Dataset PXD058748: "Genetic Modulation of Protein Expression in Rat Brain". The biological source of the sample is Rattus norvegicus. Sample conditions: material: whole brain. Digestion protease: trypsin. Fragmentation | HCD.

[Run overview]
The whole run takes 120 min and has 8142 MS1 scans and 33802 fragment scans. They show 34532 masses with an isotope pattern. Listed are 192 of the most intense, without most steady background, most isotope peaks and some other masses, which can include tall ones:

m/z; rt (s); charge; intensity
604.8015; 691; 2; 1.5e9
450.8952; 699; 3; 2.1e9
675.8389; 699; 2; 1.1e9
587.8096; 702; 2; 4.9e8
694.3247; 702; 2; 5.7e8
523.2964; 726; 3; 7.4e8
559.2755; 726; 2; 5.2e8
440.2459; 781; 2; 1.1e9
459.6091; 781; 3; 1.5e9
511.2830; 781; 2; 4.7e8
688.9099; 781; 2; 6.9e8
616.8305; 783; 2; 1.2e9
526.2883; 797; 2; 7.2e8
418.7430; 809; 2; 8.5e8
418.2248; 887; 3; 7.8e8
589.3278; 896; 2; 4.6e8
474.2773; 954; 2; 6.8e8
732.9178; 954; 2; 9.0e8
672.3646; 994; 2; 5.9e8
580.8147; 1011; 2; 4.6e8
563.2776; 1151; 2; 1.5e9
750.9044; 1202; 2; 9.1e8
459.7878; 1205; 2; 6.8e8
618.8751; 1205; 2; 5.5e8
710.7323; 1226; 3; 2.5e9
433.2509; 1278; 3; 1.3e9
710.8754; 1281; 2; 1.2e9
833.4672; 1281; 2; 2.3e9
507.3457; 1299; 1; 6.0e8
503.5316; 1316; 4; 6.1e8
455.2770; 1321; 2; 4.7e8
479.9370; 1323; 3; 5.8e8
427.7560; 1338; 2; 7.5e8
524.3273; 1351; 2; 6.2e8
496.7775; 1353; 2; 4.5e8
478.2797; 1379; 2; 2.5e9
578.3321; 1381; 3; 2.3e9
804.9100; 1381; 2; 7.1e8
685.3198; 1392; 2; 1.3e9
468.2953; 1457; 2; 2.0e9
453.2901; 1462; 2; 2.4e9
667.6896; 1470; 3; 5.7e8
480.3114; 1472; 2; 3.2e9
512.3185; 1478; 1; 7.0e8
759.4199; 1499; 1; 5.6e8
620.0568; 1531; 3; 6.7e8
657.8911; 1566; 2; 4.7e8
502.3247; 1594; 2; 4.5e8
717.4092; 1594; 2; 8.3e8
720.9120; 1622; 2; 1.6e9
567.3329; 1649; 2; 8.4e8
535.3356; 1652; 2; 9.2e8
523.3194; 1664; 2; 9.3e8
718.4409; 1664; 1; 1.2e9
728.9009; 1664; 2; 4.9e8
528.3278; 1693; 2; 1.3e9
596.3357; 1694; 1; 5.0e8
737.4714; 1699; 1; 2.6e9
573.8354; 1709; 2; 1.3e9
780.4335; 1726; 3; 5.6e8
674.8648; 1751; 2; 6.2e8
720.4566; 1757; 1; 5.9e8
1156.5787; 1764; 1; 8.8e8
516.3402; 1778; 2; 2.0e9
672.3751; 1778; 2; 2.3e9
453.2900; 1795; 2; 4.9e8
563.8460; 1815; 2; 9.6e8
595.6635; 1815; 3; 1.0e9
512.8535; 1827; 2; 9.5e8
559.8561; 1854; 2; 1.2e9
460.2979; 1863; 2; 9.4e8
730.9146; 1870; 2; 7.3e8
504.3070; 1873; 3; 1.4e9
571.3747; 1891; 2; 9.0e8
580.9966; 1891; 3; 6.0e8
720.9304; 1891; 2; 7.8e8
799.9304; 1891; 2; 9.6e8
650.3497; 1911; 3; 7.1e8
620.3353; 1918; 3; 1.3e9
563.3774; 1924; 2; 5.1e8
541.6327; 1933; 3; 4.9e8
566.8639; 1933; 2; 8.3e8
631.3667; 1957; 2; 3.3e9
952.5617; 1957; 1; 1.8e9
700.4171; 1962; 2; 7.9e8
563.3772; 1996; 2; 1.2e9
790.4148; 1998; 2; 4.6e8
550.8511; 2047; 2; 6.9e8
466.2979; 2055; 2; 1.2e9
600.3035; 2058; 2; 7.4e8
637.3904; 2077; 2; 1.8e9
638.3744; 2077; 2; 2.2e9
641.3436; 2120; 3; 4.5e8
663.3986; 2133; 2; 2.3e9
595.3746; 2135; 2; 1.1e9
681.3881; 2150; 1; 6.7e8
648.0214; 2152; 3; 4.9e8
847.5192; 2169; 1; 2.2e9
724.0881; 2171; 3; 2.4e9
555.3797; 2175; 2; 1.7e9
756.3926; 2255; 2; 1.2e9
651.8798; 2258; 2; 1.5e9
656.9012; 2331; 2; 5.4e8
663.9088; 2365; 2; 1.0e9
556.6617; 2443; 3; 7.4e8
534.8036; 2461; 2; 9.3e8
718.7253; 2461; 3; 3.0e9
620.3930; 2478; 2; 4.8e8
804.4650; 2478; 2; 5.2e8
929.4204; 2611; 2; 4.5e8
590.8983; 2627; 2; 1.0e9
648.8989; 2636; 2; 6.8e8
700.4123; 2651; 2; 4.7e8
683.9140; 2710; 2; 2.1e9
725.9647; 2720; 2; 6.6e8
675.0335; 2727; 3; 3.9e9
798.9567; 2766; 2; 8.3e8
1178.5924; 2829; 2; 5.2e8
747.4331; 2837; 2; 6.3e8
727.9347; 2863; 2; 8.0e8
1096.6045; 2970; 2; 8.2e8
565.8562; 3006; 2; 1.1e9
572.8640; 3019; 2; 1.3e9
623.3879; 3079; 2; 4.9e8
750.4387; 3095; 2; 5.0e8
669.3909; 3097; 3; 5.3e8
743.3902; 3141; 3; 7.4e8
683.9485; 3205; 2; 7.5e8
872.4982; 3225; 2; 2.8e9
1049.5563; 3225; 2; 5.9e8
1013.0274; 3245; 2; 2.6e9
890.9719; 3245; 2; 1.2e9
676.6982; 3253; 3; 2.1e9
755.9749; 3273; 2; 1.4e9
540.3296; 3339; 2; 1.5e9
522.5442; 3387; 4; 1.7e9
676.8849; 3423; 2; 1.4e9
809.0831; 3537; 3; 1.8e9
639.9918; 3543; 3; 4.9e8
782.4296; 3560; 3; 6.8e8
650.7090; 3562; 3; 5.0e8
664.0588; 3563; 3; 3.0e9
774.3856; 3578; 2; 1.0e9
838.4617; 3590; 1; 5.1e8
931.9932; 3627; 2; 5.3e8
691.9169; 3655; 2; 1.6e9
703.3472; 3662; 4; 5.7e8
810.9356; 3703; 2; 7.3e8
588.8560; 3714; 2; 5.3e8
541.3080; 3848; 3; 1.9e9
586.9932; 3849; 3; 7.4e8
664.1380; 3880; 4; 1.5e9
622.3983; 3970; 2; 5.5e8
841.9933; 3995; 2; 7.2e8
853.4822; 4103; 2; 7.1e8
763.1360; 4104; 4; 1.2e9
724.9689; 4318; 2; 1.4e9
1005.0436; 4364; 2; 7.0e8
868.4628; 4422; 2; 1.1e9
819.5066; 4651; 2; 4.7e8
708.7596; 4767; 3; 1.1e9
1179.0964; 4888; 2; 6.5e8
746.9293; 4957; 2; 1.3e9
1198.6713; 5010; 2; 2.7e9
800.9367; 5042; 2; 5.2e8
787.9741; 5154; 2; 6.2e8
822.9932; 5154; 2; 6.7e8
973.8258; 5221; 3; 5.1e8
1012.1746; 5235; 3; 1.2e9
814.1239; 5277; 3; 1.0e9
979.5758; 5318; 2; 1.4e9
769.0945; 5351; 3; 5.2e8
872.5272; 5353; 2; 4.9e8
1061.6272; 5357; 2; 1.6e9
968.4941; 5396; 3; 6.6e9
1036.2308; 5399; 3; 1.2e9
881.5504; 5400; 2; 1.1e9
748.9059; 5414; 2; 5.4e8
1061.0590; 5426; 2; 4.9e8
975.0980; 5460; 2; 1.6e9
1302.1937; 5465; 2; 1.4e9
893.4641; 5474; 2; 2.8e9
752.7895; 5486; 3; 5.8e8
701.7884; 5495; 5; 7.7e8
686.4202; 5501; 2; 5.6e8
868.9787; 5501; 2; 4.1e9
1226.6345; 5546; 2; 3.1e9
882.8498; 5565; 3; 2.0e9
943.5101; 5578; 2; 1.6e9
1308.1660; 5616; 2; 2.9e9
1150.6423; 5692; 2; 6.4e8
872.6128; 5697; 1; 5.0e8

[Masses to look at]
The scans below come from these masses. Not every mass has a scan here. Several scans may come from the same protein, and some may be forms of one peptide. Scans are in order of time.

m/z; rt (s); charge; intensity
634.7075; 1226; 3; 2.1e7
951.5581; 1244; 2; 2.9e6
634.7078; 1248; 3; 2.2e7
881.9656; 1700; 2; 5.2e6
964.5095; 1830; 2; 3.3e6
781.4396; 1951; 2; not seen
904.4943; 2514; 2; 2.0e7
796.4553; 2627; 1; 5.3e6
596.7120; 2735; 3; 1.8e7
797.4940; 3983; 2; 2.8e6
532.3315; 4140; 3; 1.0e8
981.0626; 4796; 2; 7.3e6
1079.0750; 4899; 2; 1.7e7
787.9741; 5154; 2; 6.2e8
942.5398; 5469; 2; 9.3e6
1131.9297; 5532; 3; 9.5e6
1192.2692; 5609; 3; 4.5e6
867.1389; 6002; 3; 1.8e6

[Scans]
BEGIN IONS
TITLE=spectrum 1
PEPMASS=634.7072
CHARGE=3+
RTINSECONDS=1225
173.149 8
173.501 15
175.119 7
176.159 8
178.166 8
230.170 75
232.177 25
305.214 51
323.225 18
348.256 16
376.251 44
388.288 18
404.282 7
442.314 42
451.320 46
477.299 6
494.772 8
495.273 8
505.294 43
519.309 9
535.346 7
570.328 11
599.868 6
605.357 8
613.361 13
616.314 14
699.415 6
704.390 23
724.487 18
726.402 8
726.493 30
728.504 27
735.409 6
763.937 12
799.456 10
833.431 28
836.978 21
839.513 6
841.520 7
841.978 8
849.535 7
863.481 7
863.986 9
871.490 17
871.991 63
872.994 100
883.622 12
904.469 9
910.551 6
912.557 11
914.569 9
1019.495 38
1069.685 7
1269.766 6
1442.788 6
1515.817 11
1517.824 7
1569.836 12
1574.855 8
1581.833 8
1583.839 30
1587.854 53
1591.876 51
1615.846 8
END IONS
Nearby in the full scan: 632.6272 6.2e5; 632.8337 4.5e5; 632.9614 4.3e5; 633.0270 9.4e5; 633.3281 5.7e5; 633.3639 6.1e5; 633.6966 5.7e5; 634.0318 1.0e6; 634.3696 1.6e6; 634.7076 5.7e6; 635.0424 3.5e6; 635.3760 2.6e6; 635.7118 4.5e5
Identified fragments: 451.320 = y1, 883.622 = y2, 442.314 = y2++, 1069.685 = y4, 535.346 = y4++, 599.868 = y5++, 1269.766 = y6, 699.415 = y7++, 763.937 = y8++, 376.251 = b1, 505.294 = b2, 704.390 = b4, 833.431 = b5, 904.469 = b6, 1019.495 = b7, 726.402 = b8++, 348.256 = a1, 477.299 = a2, 605.357 = a3, 305.214 = whole tag
Possible peptides:
* [TMTpro]-AEQAEADK[TMTpro]K[TMTpro], probability 99%

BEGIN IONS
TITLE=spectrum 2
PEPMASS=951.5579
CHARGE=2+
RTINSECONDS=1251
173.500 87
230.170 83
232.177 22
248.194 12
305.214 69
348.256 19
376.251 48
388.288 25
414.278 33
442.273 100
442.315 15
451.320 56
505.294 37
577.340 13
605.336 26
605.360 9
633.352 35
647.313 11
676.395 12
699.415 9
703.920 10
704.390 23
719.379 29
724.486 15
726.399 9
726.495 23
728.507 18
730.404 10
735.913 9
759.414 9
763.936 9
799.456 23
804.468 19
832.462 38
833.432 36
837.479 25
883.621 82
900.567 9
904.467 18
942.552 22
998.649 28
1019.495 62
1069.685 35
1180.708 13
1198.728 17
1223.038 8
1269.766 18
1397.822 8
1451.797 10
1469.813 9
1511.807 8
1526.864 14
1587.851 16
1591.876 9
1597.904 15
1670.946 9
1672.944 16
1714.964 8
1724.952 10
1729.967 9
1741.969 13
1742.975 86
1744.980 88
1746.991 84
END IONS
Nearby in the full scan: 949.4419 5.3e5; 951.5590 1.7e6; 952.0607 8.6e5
The same neutral mass as scan 1, in a different charge state and at about the same time. The peaks in common include scan 1's b7, b8++, y1, y2, y4, y6, y7++ and y8++.
Identified fragments: 451.320 = y1, 883.621 = y2, 998.649 = y3, 1069.685 = y4, 1198.728 = y5, 1269.766 = y6, 1397.822 = y7, 699.415 = y7++, 1526.864 = y8, 763.936 = y8++, 376.251 = b1, 505.294 = b2, 633.352 = b3, 704.390 = b4, 833.432 = b5, 904.467 = b6, 1019.495 = b7, 1451.797 = b8, 726.399 = b8++, 1180.708 = y5-H2O, 348.256 = a1, 605.360 = a3, 676.395 = a4, 942.552 = precursor-H2O++, 305.214 = whole tag
Possible peptides:
* [TMTpro]-AEQAEADK[TMTpro]K[TMTpro], probability 99%

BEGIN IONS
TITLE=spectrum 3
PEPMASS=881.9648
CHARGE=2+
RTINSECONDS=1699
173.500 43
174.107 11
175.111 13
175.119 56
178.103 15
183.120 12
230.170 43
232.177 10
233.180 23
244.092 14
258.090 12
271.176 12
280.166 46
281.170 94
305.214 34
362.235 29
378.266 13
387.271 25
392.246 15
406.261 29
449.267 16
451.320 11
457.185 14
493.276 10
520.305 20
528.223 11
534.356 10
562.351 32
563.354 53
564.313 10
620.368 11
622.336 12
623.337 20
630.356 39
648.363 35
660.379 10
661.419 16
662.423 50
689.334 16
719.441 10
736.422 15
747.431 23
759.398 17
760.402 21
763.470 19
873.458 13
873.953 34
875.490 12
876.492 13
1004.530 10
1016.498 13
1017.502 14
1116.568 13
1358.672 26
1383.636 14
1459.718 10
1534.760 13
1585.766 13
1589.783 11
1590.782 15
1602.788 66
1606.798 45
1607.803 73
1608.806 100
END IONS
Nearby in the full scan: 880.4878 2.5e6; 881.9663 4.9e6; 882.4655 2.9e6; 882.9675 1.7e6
Identified fragments: 175.119 = y1, 387.271 = y3, 630.356 = y5, 759.398 = y6, 1016.498 = y8, 406.261 = b1, 520.305 = b2, 648.363 = b3, 747.431 = b4, 875.490 = b5, 1004.530 = b6, 271.176 = y2-NH3, 378.266 = a1, 620.368 = a3, 719.441 = a4, 873.458 = precursor-NH3++, 305.214 = whole tag, 876.492 = b5 isotope, 1017.502 = y8 isotope
Possible peptides:
* [TMTpro]-TNQVQEENEVLR, probability 99%

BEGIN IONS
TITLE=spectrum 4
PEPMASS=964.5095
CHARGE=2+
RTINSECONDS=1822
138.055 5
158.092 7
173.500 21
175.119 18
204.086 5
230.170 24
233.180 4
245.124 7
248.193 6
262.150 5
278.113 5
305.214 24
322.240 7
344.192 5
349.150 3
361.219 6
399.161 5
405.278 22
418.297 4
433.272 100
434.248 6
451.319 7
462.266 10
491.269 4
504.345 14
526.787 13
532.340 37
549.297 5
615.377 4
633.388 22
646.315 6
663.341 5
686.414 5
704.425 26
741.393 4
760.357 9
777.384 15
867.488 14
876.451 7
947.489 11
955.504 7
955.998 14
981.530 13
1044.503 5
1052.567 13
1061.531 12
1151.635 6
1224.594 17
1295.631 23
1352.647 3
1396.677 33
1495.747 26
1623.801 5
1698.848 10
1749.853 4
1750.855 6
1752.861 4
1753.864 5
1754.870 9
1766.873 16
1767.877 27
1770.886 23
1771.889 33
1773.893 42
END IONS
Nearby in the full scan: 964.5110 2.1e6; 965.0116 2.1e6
Identified fragments: 175.119 = y1, 262.150 = y2, 361.219 = y3, 462.266 = y4, 549.297 = y5, 663.341 = y6, 777.384 = y7, 876.451 = y8, 947.489 = y9, 1061.531 = y10, 1224.594 = y11, 1295.631 = y12, 1396.677 = y13, 1495.747 = y14, 433.272 = b1, 532.340 = b2, 633.388 = b3, 704.425 = b4, 867.488 = b5, 981.530 = b6, 1052.567 = b7, 1151.635 = b8, 158.092 = y1-NH3, 245.124 = y2-NH3, 344.192 = y3-NH3, 646.315 = y6-NH3, 760.357 = y7-NH3, 1044.503 = y10-NH3, 615.377 = b3-H2O, 686.414 = b4-H2O, 405.278 = a1, 504.345 = a2, 955.504 = precursor-H2O++, 955.998 = precursor-NH3++, 278.113 = internal YN, 349.150 = internal AYN, 305.214 = whole tag
Possible peptides:
* [TMTpro]-QVTAYNAVNNSTVSR, probability 99%

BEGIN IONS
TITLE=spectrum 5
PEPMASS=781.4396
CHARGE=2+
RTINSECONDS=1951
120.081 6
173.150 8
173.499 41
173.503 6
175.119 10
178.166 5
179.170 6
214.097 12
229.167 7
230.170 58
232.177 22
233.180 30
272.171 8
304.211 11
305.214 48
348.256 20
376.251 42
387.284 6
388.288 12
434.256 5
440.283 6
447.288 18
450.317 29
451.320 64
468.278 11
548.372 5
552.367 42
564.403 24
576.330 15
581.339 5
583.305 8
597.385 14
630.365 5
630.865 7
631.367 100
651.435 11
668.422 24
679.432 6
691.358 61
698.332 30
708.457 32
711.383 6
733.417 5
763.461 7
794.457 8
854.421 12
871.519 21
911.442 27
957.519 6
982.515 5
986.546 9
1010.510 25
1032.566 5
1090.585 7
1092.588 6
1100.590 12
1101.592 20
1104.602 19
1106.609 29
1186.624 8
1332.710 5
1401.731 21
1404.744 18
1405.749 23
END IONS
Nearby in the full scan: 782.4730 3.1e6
Identified fragments: 451.320 = y1, 552.367 = y2, 651.435 = y3, 708.457 = y4, 871.519 = y5, 986.546 = y6, 1186.624 = y8, 376.251 = b1, 447.288 = b2, 576.330 = b3, 691.358 = b4, 854.421 = b5, 911.442 = b6, 1010.510 = b7, 348.256 = a1, 982.515 = a7, 305.214 = whole tag
Possible peptides:
* [TMTpro]-AAEDYGVTK[TMTpro], probability 99%

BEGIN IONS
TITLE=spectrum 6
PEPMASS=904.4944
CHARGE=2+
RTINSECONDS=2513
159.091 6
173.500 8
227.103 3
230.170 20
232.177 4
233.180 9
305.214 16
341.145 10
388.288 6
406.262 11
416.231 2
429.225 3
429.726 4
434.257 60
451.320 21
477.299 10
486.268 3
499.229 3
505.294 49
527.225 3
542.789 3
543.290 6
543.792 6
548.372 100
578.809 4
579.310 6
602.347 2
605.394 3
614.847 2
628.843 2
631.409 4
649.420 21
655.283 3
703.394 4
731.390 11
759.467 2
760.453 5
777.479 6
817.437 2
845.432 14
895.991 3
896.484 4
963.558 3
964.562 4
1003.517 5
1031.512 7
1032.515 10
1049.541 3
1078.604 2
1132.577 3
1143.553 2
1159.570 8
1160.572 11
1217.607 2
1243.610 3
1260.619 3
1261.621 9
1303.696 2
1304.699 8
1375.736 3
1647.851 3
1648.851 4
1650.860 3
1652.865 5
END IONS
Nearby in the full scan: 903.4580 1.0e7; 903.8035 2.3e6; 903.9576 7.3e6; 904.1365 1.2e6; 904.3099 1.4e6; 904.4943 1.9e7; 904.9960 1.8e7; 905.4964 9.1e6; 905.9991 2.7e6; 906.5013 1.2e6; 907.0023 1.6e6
Identified fragments: 451.320 = y1, 548.372 = y2, 649.420 = y3, 777.479 = y4, 963.558 = y5, 1303.696 = y8, 434.257 = b1, 505.294 = b2, 602.347 = b3, 731.390 = b4, 845.432 = b5, 1031.512 = b6, 1159.570 = b7, 1260.619 = b8, 631.409 = y3-H2O, 759.467 = y4-H2O, 760.453 = y4-NH3, 406.262 = a1, 477.299 = a2, 703.394 = a4, 817.437 = a5, 1003.517 = a6, 227.103 = internal PE, 341.145 = internal PEN, 527.225 = internal PENW, 655.283 = internal PENWQ, 159.091 = imm(W), 305.214 = whole tag, 1160.572 = b7 isotope
Possible peptides:
* [TMTpro]-EAPENWQTPK[TMTpro], probability 99%

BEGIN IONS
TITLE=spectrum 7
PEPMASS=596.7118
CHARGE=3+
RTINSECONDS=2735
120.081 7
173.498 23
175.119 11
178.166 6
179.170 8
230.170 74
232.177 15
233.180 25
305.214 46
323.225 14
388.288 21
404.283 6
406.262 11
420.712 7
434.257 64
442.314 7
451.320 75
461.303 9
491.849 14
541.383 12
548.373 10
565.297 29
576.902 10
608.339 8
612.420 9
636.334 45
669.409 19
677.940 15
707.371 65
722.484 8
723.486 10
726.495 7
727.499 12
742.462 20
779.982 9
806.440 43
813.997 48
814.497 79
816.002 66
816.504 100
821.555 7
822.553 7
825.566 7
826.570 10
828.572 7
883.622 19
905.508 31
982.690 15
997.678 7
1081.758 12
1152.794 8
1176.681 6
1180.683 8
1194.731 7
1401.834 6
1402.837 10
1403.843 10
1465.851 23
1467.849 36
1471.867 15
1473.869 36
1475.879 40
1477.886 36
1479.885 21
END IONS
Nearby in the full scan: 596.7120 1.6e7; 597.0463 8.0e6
Identified fragments: 451.320 = y1, 883.622 = y2, 442.314 = y2++, 982.690 = y3, 491.849 = y3++, 1081.758 = y4, 541.383 = y4++, 1152.794 = y5, 576.902 = y5++, 612.420 = y6++, 677.940 = y7++, 434.257 = b1, 565.297 = b2, 636.334 = b3, 707.371 = b4, 806.440 = b5, 905.508 = b6, 669.409 = b7++, 406.262 = a1, 608.339 = a3, 305.214 = whole tag
Possible peptides:
* [TMTpro]-EMAAVVK[TMTpro]K[TMTpro], probability 99%

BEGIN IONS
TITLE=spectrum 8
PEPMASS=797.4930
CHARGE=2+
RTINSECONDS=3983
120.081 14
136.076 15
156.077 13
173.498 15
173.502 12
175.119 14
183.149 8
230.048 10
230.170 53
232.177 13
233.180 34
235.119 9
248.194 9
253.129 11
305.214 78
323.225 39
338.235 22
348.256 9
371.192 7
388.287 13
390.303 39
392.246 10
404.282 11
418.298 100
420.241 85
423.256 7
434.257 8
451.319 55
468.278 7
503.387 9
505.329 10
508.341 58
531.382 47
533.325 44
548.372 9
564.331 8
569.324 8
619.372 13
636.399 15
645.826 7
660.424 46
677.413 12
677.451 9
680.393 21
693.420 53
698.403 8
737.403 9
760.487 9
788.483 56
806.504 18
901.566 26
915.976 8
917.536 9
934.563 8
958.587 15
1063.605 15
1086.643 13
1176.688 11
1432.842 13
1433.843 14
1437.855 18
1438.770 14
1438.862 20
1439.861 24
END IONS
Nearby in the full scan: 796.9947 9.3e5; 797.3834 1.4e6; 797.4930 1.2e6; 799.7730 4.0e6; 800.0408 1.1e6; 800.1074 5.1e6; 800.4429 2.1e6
Identified fragments: 451.319 = y1, 508.341 = y2, 636.399 = y3, 693.420 = y4, 806.504 = y5, 934.563 = y6, 1063.605 = y7, 1176.688 = y8, 418.298 = b1, 531.382 = b2, 660.424 = b3, 788.483 = b4, 901.566 = b5, 958.587 = b6, 1086.643 = b7, 619.372 = y3-NH3, 917.536 = y6-NH3, 390.303 = a1, 503.387 = a2, 760.487 = a4, 371.192 = internal IEQ, 305.214 = whole tag
Possible peptides:
* [TMTpro]-LIEQLGQGK[TMTpro], probability 99%

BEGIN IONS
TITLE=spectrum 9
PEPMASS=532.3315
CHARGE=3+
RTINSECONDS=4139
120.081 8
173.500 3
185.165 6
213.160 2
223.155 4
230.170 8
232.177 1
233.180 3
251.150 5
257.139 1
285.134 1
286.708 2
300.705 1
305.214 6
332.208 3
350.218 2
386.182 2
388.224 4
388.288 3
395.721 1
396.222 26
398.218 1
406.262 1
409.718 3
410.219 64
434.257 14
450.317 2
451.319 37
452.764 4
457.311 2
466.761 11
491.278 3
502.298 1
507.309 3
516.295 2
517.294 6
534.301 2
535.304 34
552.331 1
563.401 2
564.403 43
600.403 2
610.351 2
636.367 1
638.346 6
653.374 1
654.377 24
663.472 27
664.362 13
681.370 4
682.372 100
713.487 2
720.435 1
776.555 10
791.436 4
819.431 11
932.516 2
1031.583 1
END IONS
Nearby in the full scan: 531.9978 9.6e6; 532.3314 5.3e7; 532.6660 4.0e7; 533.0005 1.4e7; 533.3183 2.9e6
Identified fragments: 451.319 = y1, 564.403 = y2, 663.472 = y3, 776.555 = y4, 457.311 = y5++, 434.257 = b1, 535.304 = b2, 682.372 = b3, 819.431 = b4, 410.219 = b4++, 932.516 = b5, 466.761 = b5++, 1031.583 = b6, 516.295 = b6++, 517.294 = b2-H2O, 664.362 = b3-H2O, 406.262 = a1, 507.309 = a2, 654.377 = a3, 791.436 = a4, 185.165 = internal LV-CO, 213.160 = internal LV, 223.155 = internal HL-CO, 251.150 = internal HL, 257.139 = internal FH-CO, 285.134 = internal FH, 350.218 = internal HLV, 386.182 = internal TFH, 398.218 = internal FHL, 120.081 = imm(F), 305.214 = whole tag
Possible peptides:
* [TMTpro]-ETFHLVLK[TMTpro], probability 99%

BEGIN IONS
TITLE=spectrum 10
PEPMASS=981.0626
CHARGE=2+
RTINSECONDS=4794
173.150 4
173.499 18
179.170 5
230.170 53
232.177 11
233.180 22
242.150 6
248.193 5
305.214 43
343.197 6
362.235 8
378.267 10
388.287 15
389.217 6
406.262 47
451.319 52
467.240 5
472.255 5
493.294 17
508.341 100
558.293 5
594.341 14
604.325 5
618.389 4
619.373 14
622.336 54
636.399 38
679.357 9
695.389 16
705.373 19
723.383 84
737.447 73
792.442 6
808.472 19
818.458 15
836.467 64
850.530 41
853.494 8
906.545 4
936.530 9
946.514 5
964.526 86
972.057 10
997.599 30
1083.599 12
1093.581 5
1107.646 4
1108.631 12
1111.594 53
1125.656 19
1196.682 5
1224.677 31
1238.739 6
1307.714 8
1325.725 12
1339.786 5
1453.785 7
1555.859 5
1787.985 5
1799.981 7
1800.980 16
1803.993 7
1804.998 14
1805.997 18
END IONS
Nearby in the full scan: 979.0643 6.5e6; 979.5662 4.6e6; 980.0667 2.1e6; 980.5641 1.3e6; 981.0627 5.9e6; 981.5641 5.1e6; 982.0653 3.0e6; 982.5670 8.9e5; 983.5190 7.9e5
Identified fragments: 451.319 = y1, 508.341 = y2, 636.399 = y3, 737.447 = y4, 850.530 = y5, 997.599 = y6, 1125.656 = y7, 1238.739 = y8, 1339.786 = y9, 1555.859 = y11, 406.262 = b1, 493.294 = b2, 622.336 = b3, 723.383 = b4, 836.467 = b5, 964.526 = b6, 1111.594 = b7, 1224.677 = b8, 1325.725 = b9, 1453.785 = b10, 618.389 = y3-H2O, 619.373 = y3-NH3, 1107.646 = y7-H2O, 1108.631 = y7-NH3, 604.325 = b3-H2O, 705.373 = b4-H2O, 818.458 = b5-H2O, 946.514 = b6-H2O, 1093.581 = b7-H2O, 1307.714 = b9-H2O, 378.267 = a1, 594.341 = a3, 695.389 = a4, 808.472 = a5, 936.530 = a6, 1083.599 = a7, 1196.682 = a8, 972.057 = precursor-H2O++, 242.150 = internal IQ, 343.197 = internal TIQ, 389.217 = internal IQF, 305.214 = whole tag
Possible peptides:
* [TMTpro]-TSETIQFLTQGK[TMTpro], probability 99%

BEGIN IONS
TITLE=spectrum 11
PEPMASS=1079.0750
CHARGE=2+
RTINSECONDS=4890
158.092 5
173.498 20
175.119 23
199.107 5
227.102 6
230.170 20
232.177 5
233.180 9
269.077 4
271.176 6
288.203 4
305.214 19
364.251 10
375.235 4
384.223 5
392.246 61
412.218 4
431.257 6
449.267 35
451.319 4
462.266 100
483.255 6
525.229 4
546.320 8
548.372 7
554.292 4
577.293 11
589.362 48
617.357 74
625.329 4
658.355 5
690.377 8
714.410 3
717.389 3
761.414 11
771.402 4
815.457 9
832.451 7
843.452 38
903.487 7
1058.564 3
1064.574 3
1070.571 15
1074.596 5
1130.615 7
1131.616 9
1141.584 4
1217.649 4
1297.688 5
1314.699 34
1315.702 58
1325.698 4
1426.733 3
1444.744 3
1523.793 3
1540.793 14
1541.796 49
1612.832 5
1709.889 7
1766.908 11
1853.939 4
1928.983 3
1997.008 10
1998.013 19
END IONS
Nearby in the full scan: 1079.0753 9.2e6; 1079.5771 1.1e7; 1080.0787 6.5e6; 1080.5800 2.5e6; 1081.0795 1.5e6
Identified fragments: 175.119 = y1, 288.203 = y2, 375.235 = y3, 462.266 = y4, 577.293 = y5, 690.377 = y6, 761.414 = y7, 832.451 = y8, 903.487 = y9, 1130.615 = y12, 1217.649 = y13, 1314.699 = y14, 1540.793 = y16, 392.246 = b1, 449.267 = b2, 546.320 = b3, 617.357 = b4, 714.410 = b5, 843.452 = b6, 1141.584 = b10, 1325.698 = b12, 158.092 = y1-NH3, 271.176 = y2-NH3, 431.257 = b2-H2O, 364.251 = a1, 589.362 = a4, 815.457 = a6, 1070.571 = precursor-NH3++, 199.107 = internal PE-CO, 227.102 = internal PE, 412.218 = internal PSGGL, 483.255 = internal PSGGLA, 525.229 = internal PEPSGG, 305.214 = whole tag, 1131.616 = y12 isotope
Possible peptides:
* [TMTpro]-SGPAPEPSGGLAAALDSSLR, probability 99%

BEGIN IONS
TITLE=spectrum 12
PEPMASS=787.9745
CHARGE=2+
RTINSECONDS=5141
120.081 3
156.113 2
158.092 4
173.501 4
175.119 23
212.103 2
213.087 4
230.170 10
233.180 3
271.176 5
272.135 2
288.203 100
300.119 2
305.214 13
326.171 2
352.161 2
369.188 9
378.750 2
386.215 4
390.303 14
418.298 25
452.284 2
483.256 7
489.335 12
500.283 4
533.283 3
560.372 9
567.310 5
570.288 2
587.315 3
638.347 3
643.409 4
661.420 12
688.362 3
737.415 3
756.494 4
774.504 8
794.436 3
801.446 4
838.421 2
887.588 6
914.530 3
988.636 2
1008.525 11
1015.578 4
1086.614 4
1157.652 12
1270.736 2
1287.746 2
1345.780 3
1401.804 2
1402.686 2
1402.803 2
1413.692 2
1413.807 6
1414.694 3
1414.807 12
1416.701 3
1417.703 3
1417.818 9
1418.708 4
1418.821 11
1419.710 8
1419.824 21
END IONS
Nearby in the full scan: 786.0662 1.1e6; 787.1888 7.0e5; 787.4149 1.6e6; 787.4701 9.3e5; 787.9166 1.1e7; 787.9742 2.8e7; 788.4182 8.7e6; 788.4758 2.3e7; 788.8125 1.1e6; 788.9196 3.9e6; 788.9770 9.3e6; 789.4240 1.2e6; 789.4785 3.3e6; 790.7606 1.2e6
Identified fragments: 175.119 = y1, 288.203 = y2, 500.283 = y4, 587.315 = y5, 688.362 = y6, 801.446 = y7, 914.530 = y8, 1015.578 = y9, 1086.614 = y10, 1157.652 = y11, 418.298 = b1, 489.335 = b2, 560.372 = b3, 661.420 = b4, 774.504 = b5, 887.588 = b6, 988.636 = b7, 1287.746 = b10, 158.092 = y1-NH3, 271.176 = y2-NH3, 483.256 = y4-NH3, 570.288 = y5-NH3, 643.409 = b4-H2O, 756.494 = b5-H2O, 390.303 = a1, 213.087 = internal PD, 300.119 = internal SPD, 326.171 = internal PDL, 305.214 = whole tag
Possible peptides:
* [TMTpro]-IAATILTSPDLR, probability 99%

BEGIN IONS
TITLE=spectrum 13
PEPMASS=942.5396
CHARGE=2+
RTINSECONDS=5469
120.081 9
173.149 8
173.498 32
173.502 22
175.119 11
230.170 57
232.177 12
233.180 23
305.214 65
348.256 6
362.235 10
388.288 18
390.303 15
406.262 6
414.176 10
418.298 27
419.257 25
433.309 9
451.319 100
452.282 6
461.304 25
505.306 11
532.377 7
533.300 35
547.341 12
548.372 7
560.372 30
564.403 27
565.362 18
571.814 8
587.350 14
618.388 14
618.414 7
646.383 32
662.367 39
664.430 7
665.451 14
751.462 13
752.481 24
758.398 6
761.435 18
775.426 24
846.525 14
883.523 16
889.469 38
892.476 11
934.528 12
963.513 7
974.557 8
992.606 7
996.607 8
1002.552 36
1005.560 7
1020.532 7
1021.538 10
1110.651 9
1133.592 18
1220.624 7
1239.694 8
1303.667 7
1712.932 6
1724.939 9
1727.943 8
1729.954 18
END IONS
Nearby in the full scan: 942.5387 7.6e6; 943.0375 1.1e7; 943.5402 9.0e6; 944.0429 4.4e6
Identified fragments: 451.319 = y1, 565.362 = y2, 664.430 = y3, 751.462 = y4, 992.606 = y7, 418.298 = b1, 547.341 = b2, 662.367 = b3, 761.435 = b4, 892.476 = b5, 963.513 = b6, 1020.532 = b7, 433.309 = y1-H2O, 452.282 = y6-H2O++, 390.303 = a1, 305.214 = whole tag
Possible peptides:
* [TMTpro]-IEDVMAGLSVNK[TMTpro], probability 99%

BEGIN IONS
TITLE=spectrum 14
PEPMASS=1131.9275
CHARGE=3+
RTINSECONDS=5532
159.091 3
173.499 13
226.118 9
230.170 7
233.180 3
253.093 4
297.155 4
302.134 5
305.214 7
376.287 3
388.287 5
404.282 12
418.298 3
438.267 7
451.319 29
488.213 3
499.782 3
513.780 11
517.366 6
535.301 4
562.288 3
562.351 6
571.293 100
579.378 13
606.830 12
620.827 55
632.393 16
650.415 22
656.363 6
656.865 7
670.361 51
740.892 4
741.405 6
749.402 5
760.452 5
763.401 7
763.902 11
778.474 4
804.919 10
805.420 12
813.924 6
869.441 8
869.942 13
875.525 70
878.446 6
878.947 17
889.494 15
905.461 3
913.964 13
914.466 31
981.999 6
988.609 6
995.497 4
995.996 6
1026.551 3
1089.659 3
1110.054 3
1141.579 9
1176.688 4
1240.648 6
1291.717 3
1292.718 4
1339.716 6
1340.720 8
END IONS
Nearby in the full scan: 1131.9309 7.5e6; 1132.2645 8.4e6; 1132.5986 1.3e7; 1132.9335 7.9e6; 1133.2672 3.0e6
Identified fragments: 451.319 = y1, 579.378 = y2, 650.415 = y3, 778.474 = y4, 875.525 = y5, 438.267 = y5++, 988.609 = y6, 1089.659 = y7, 1176.688 = y8, 1291.717 = y9, 404.282 = b1, 517.366 = b2, 632.393 = b3, 760.452 = b4, 889.494 = b5, 1026.551 = b6, 513.780 = b6++, 1141.579 = b7, 571.293 = b7++, 1240.648 = b8, 620.827 = b8++, 1339.716 = b9, 670.361 = b9++, 763.401 = b10++, 813.924 = b11++, 878.446 = b12++, 913.964 = b13++, 995.497 = b14++, 562.351 = y2-NH3, 562.288 = b7-H2O++, 804.919 = b11-H2O++, 869.441 = b12-H2O++, 376.287 = a1, 226.118 = internal PQ, 253.093 = internal HD, 297.155 = internal PQA, 302.134 = internal TEA, 488.213 = internal WTEA, 159.091 = imm(W), 305.214 = whole tag, 763.902 = b10++ isotope, 805.420 = b11-H2O++ isotope, 869.942 = b12-H2O++ isotope, 995.996 = b14++ isotope, 1292.718 = y9 isotope, 1340.720 = b9 isotope
Possible peptides:
* [TMTpro]-VIDQEHDVVWTEAYIDSTLPQAQK[TMTpro], probability 99%

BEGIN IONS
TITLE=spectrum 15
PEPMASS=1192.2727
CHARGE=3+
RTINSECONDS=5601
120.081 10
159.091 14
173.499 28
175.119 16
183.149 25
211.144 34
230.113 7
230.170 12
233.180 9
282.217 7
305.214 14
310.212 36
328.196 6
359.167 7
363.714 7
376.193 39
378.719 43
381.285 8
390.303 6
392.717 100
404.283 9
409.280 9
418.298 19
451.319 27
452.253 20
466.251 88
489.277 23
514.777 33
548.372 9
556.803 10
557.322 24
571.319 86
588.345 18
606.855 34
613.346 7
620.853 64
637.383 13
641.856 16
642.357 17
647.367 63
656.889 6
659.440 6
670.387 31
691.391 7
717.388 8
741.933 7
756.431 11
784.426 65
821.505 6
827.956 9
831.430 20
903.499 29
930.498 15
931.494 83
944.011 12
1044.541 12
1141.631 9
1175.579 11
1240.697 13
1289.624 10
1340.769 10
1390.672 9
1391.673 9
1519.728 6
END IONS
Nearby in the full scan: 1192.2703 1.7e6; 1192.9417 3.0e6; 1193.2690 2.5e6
Identified fragments: 175.119 = y1, 376.193 = y3, 489.277 = y4, 588.345 = y5, 717.388 = y6, 831.430 = y7, 930.498 = y8, 1044.541 = y9, 1175.579 = y10, 1289.624 = y11, 1390.672 = y12, 418.298 = b1, 647.367 = b3, 784.426 = b4, 392.717 = b4++, 931.494 = b5, 466.251 = b5++, 514.777 = b6++, 1141.631 = b7, 571.319 = b7++, 1240.697 = b8, 620.853 = b8++, 670.387 = b9++, 359.167 = y3-NH3, 390.303 = a1, 756.431 = a4, 903.499 = a5, 183.149 = internal PL-CO, 211.144 = internal PL, 230.113 = internal QT, 310.212 = internal PLV, 409.280 = internal PLVV, 120.081 = imm(F), 159.091 = imm(W), 305.214 = whole tag, 1391.673 = y12 isotope
Possible peptides:
* [TMTpro]-LNDHFPLVVWQTGSGTQTNMNVNEVISNR, probability 99%

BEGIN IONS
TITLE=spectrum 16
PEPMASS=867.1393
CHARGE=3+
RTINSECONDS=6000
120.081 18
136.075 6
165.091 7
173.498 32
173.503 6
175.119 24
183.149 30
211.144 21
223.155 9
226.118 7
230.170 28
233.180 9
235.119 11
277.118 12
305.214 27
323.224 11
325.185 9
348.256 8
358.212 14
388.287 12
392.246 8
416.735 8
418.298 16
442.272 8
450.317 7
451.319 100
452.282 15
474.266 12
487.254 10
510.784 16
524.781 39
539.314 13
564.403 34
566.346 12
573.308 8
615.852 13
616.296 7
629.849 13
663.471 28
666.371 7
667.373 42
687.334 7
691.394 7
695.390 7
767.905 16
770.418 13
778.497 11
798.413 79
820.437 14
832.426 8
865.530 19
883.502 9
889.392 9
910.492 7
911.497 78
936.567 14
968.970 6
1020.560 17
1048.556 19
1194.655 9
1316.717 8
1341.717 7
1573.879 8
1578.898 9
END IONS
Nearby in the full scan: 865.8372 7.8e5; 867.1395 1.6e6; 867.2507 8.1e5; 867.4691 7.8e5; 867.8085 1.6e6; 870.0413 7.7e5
Identified fragments: 451.319 = y1, 564.403 = y2, 663.471 = y3, 778.497 = y4, 865.530 = y5, 936.567 = y6, 1194.655 = y8, 1341.717 = y9, 452.282 = b1, 539.314 = b2, 667.373 = b3, 798.413 = b4, 911.497 = b5, 1048.556 = b6, 524.781 = b6++, 573.308 = b7++, 629.849 = b8++, 767.905 = b10++, 832.426 = b11++, 968.970 = b14++, 770.418 = a4, 883.502 = a5, 1020.560 = a6, 183.149 = internal PI-CO, 211.144 = internal PI, 235.119 = internal HP, 277.118 = internal FE, 358.212 = internal PIF, 487.254 = internal PIFE, 616.296 = internal PIFEE, 687.334 = internal PIFEEA, 120.081 = imm(F), 305.214 = whole tag
Possible peptides:
* [TMTpro]-FSQMLHPIFEEASDVIK[TMTpro], probability 99%

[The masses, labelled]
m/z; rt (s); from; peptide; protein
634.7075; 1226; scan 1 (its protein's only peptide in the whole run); [TMTpro]-AEQAEADK[TMTpro]K[TMTpro]; Tpm1 (or a close relative) (rests on one peptide)
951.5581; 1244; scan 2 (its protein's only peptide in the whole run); [TMTpro]-AEQAEADK[TMTpro]K[TMTpro]; Tpm1 (or a close relative) (rests on one peptide)
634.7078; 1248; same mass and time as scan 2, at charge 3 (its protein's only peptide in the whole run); [TMTpro]-AEQAEADK[TMTpro]K[TMTpro]; Tpm1 (or a close relative) (rests on one peptide)
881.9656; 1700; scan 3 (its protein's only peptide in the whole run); [TMTpro]-TNQVQEENEVLR; Wdr91 (rests on one peptide)
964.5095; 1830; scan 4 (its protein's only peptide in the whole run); [TMTpro]-QVTAYNAVNNSTVSR; Plxna4 (rests on one peptide)
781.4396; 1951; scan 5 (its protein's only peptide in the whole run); [TMTpro]-AAEDYGVTK[TMTpro]; Tagln (rests on one peptide)
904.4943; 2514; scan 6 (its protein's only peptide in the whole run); [TMTpro]-EAPENWQTPK[TMTpro]; Aurkaip1 (rests on one peptide)
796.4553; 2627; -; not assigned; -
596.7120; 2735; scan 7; [TMTpro]-EMAAVVK[TMTpro]K[TMTpro]; Got2
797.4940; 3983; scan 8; [TMTpro]-LIEQLGQGK[TMTpro]; Ppp4r4
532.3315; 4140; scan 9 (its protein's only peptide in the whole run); [TMTpro]-ETFHLVLK[TMTpro]; Ap3s2 (rests on one peptide)
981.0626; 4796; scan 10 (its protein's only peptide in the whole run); [TMTpro]-TSETIQFLTQGK[TMTpro]; EEF1A lysine methyltransferase 1 (A6KHC3) (rests on one peptide)
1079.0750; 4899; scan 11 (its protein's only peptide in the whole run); [TMTpro]-SGPAPEPSGGLAAALDSSLR; Ttc9b (rests on one peptide)
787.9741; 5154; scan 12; [TMTpro]-IAATILTSPDLR; Got2
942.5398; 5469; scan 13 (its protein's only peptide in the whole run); [TMTpro]-IEDVMAGLSVNK[TMTpro]; Plekha7 (rests on one peptide)
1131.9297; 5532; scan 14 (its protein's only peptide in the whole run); [TMTpro]-VIDQEHDVVWTEAYIDSTLPQAQK[TMTpro]; Cacna2d3 (rests on one peptide)
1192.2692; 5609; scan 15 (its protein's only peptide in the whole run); [TMTpro]-LNDHFPLVVWQTGSGTQTNMNVNEVISNR; Fh (rests on one peptide)
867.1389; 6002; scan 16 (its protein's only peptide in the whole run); [TMTpro]-FSQMLHPIFEEASDVIK[TMTpro]; Erp44 (rests on one peptide)

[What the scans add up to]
- Scans 7 and 12: 2 peptides of Aspartate aminotransferase, mitochondrial (Got2, P00507). These scans cover residues 228-235 and 326-337 of its 430 residues.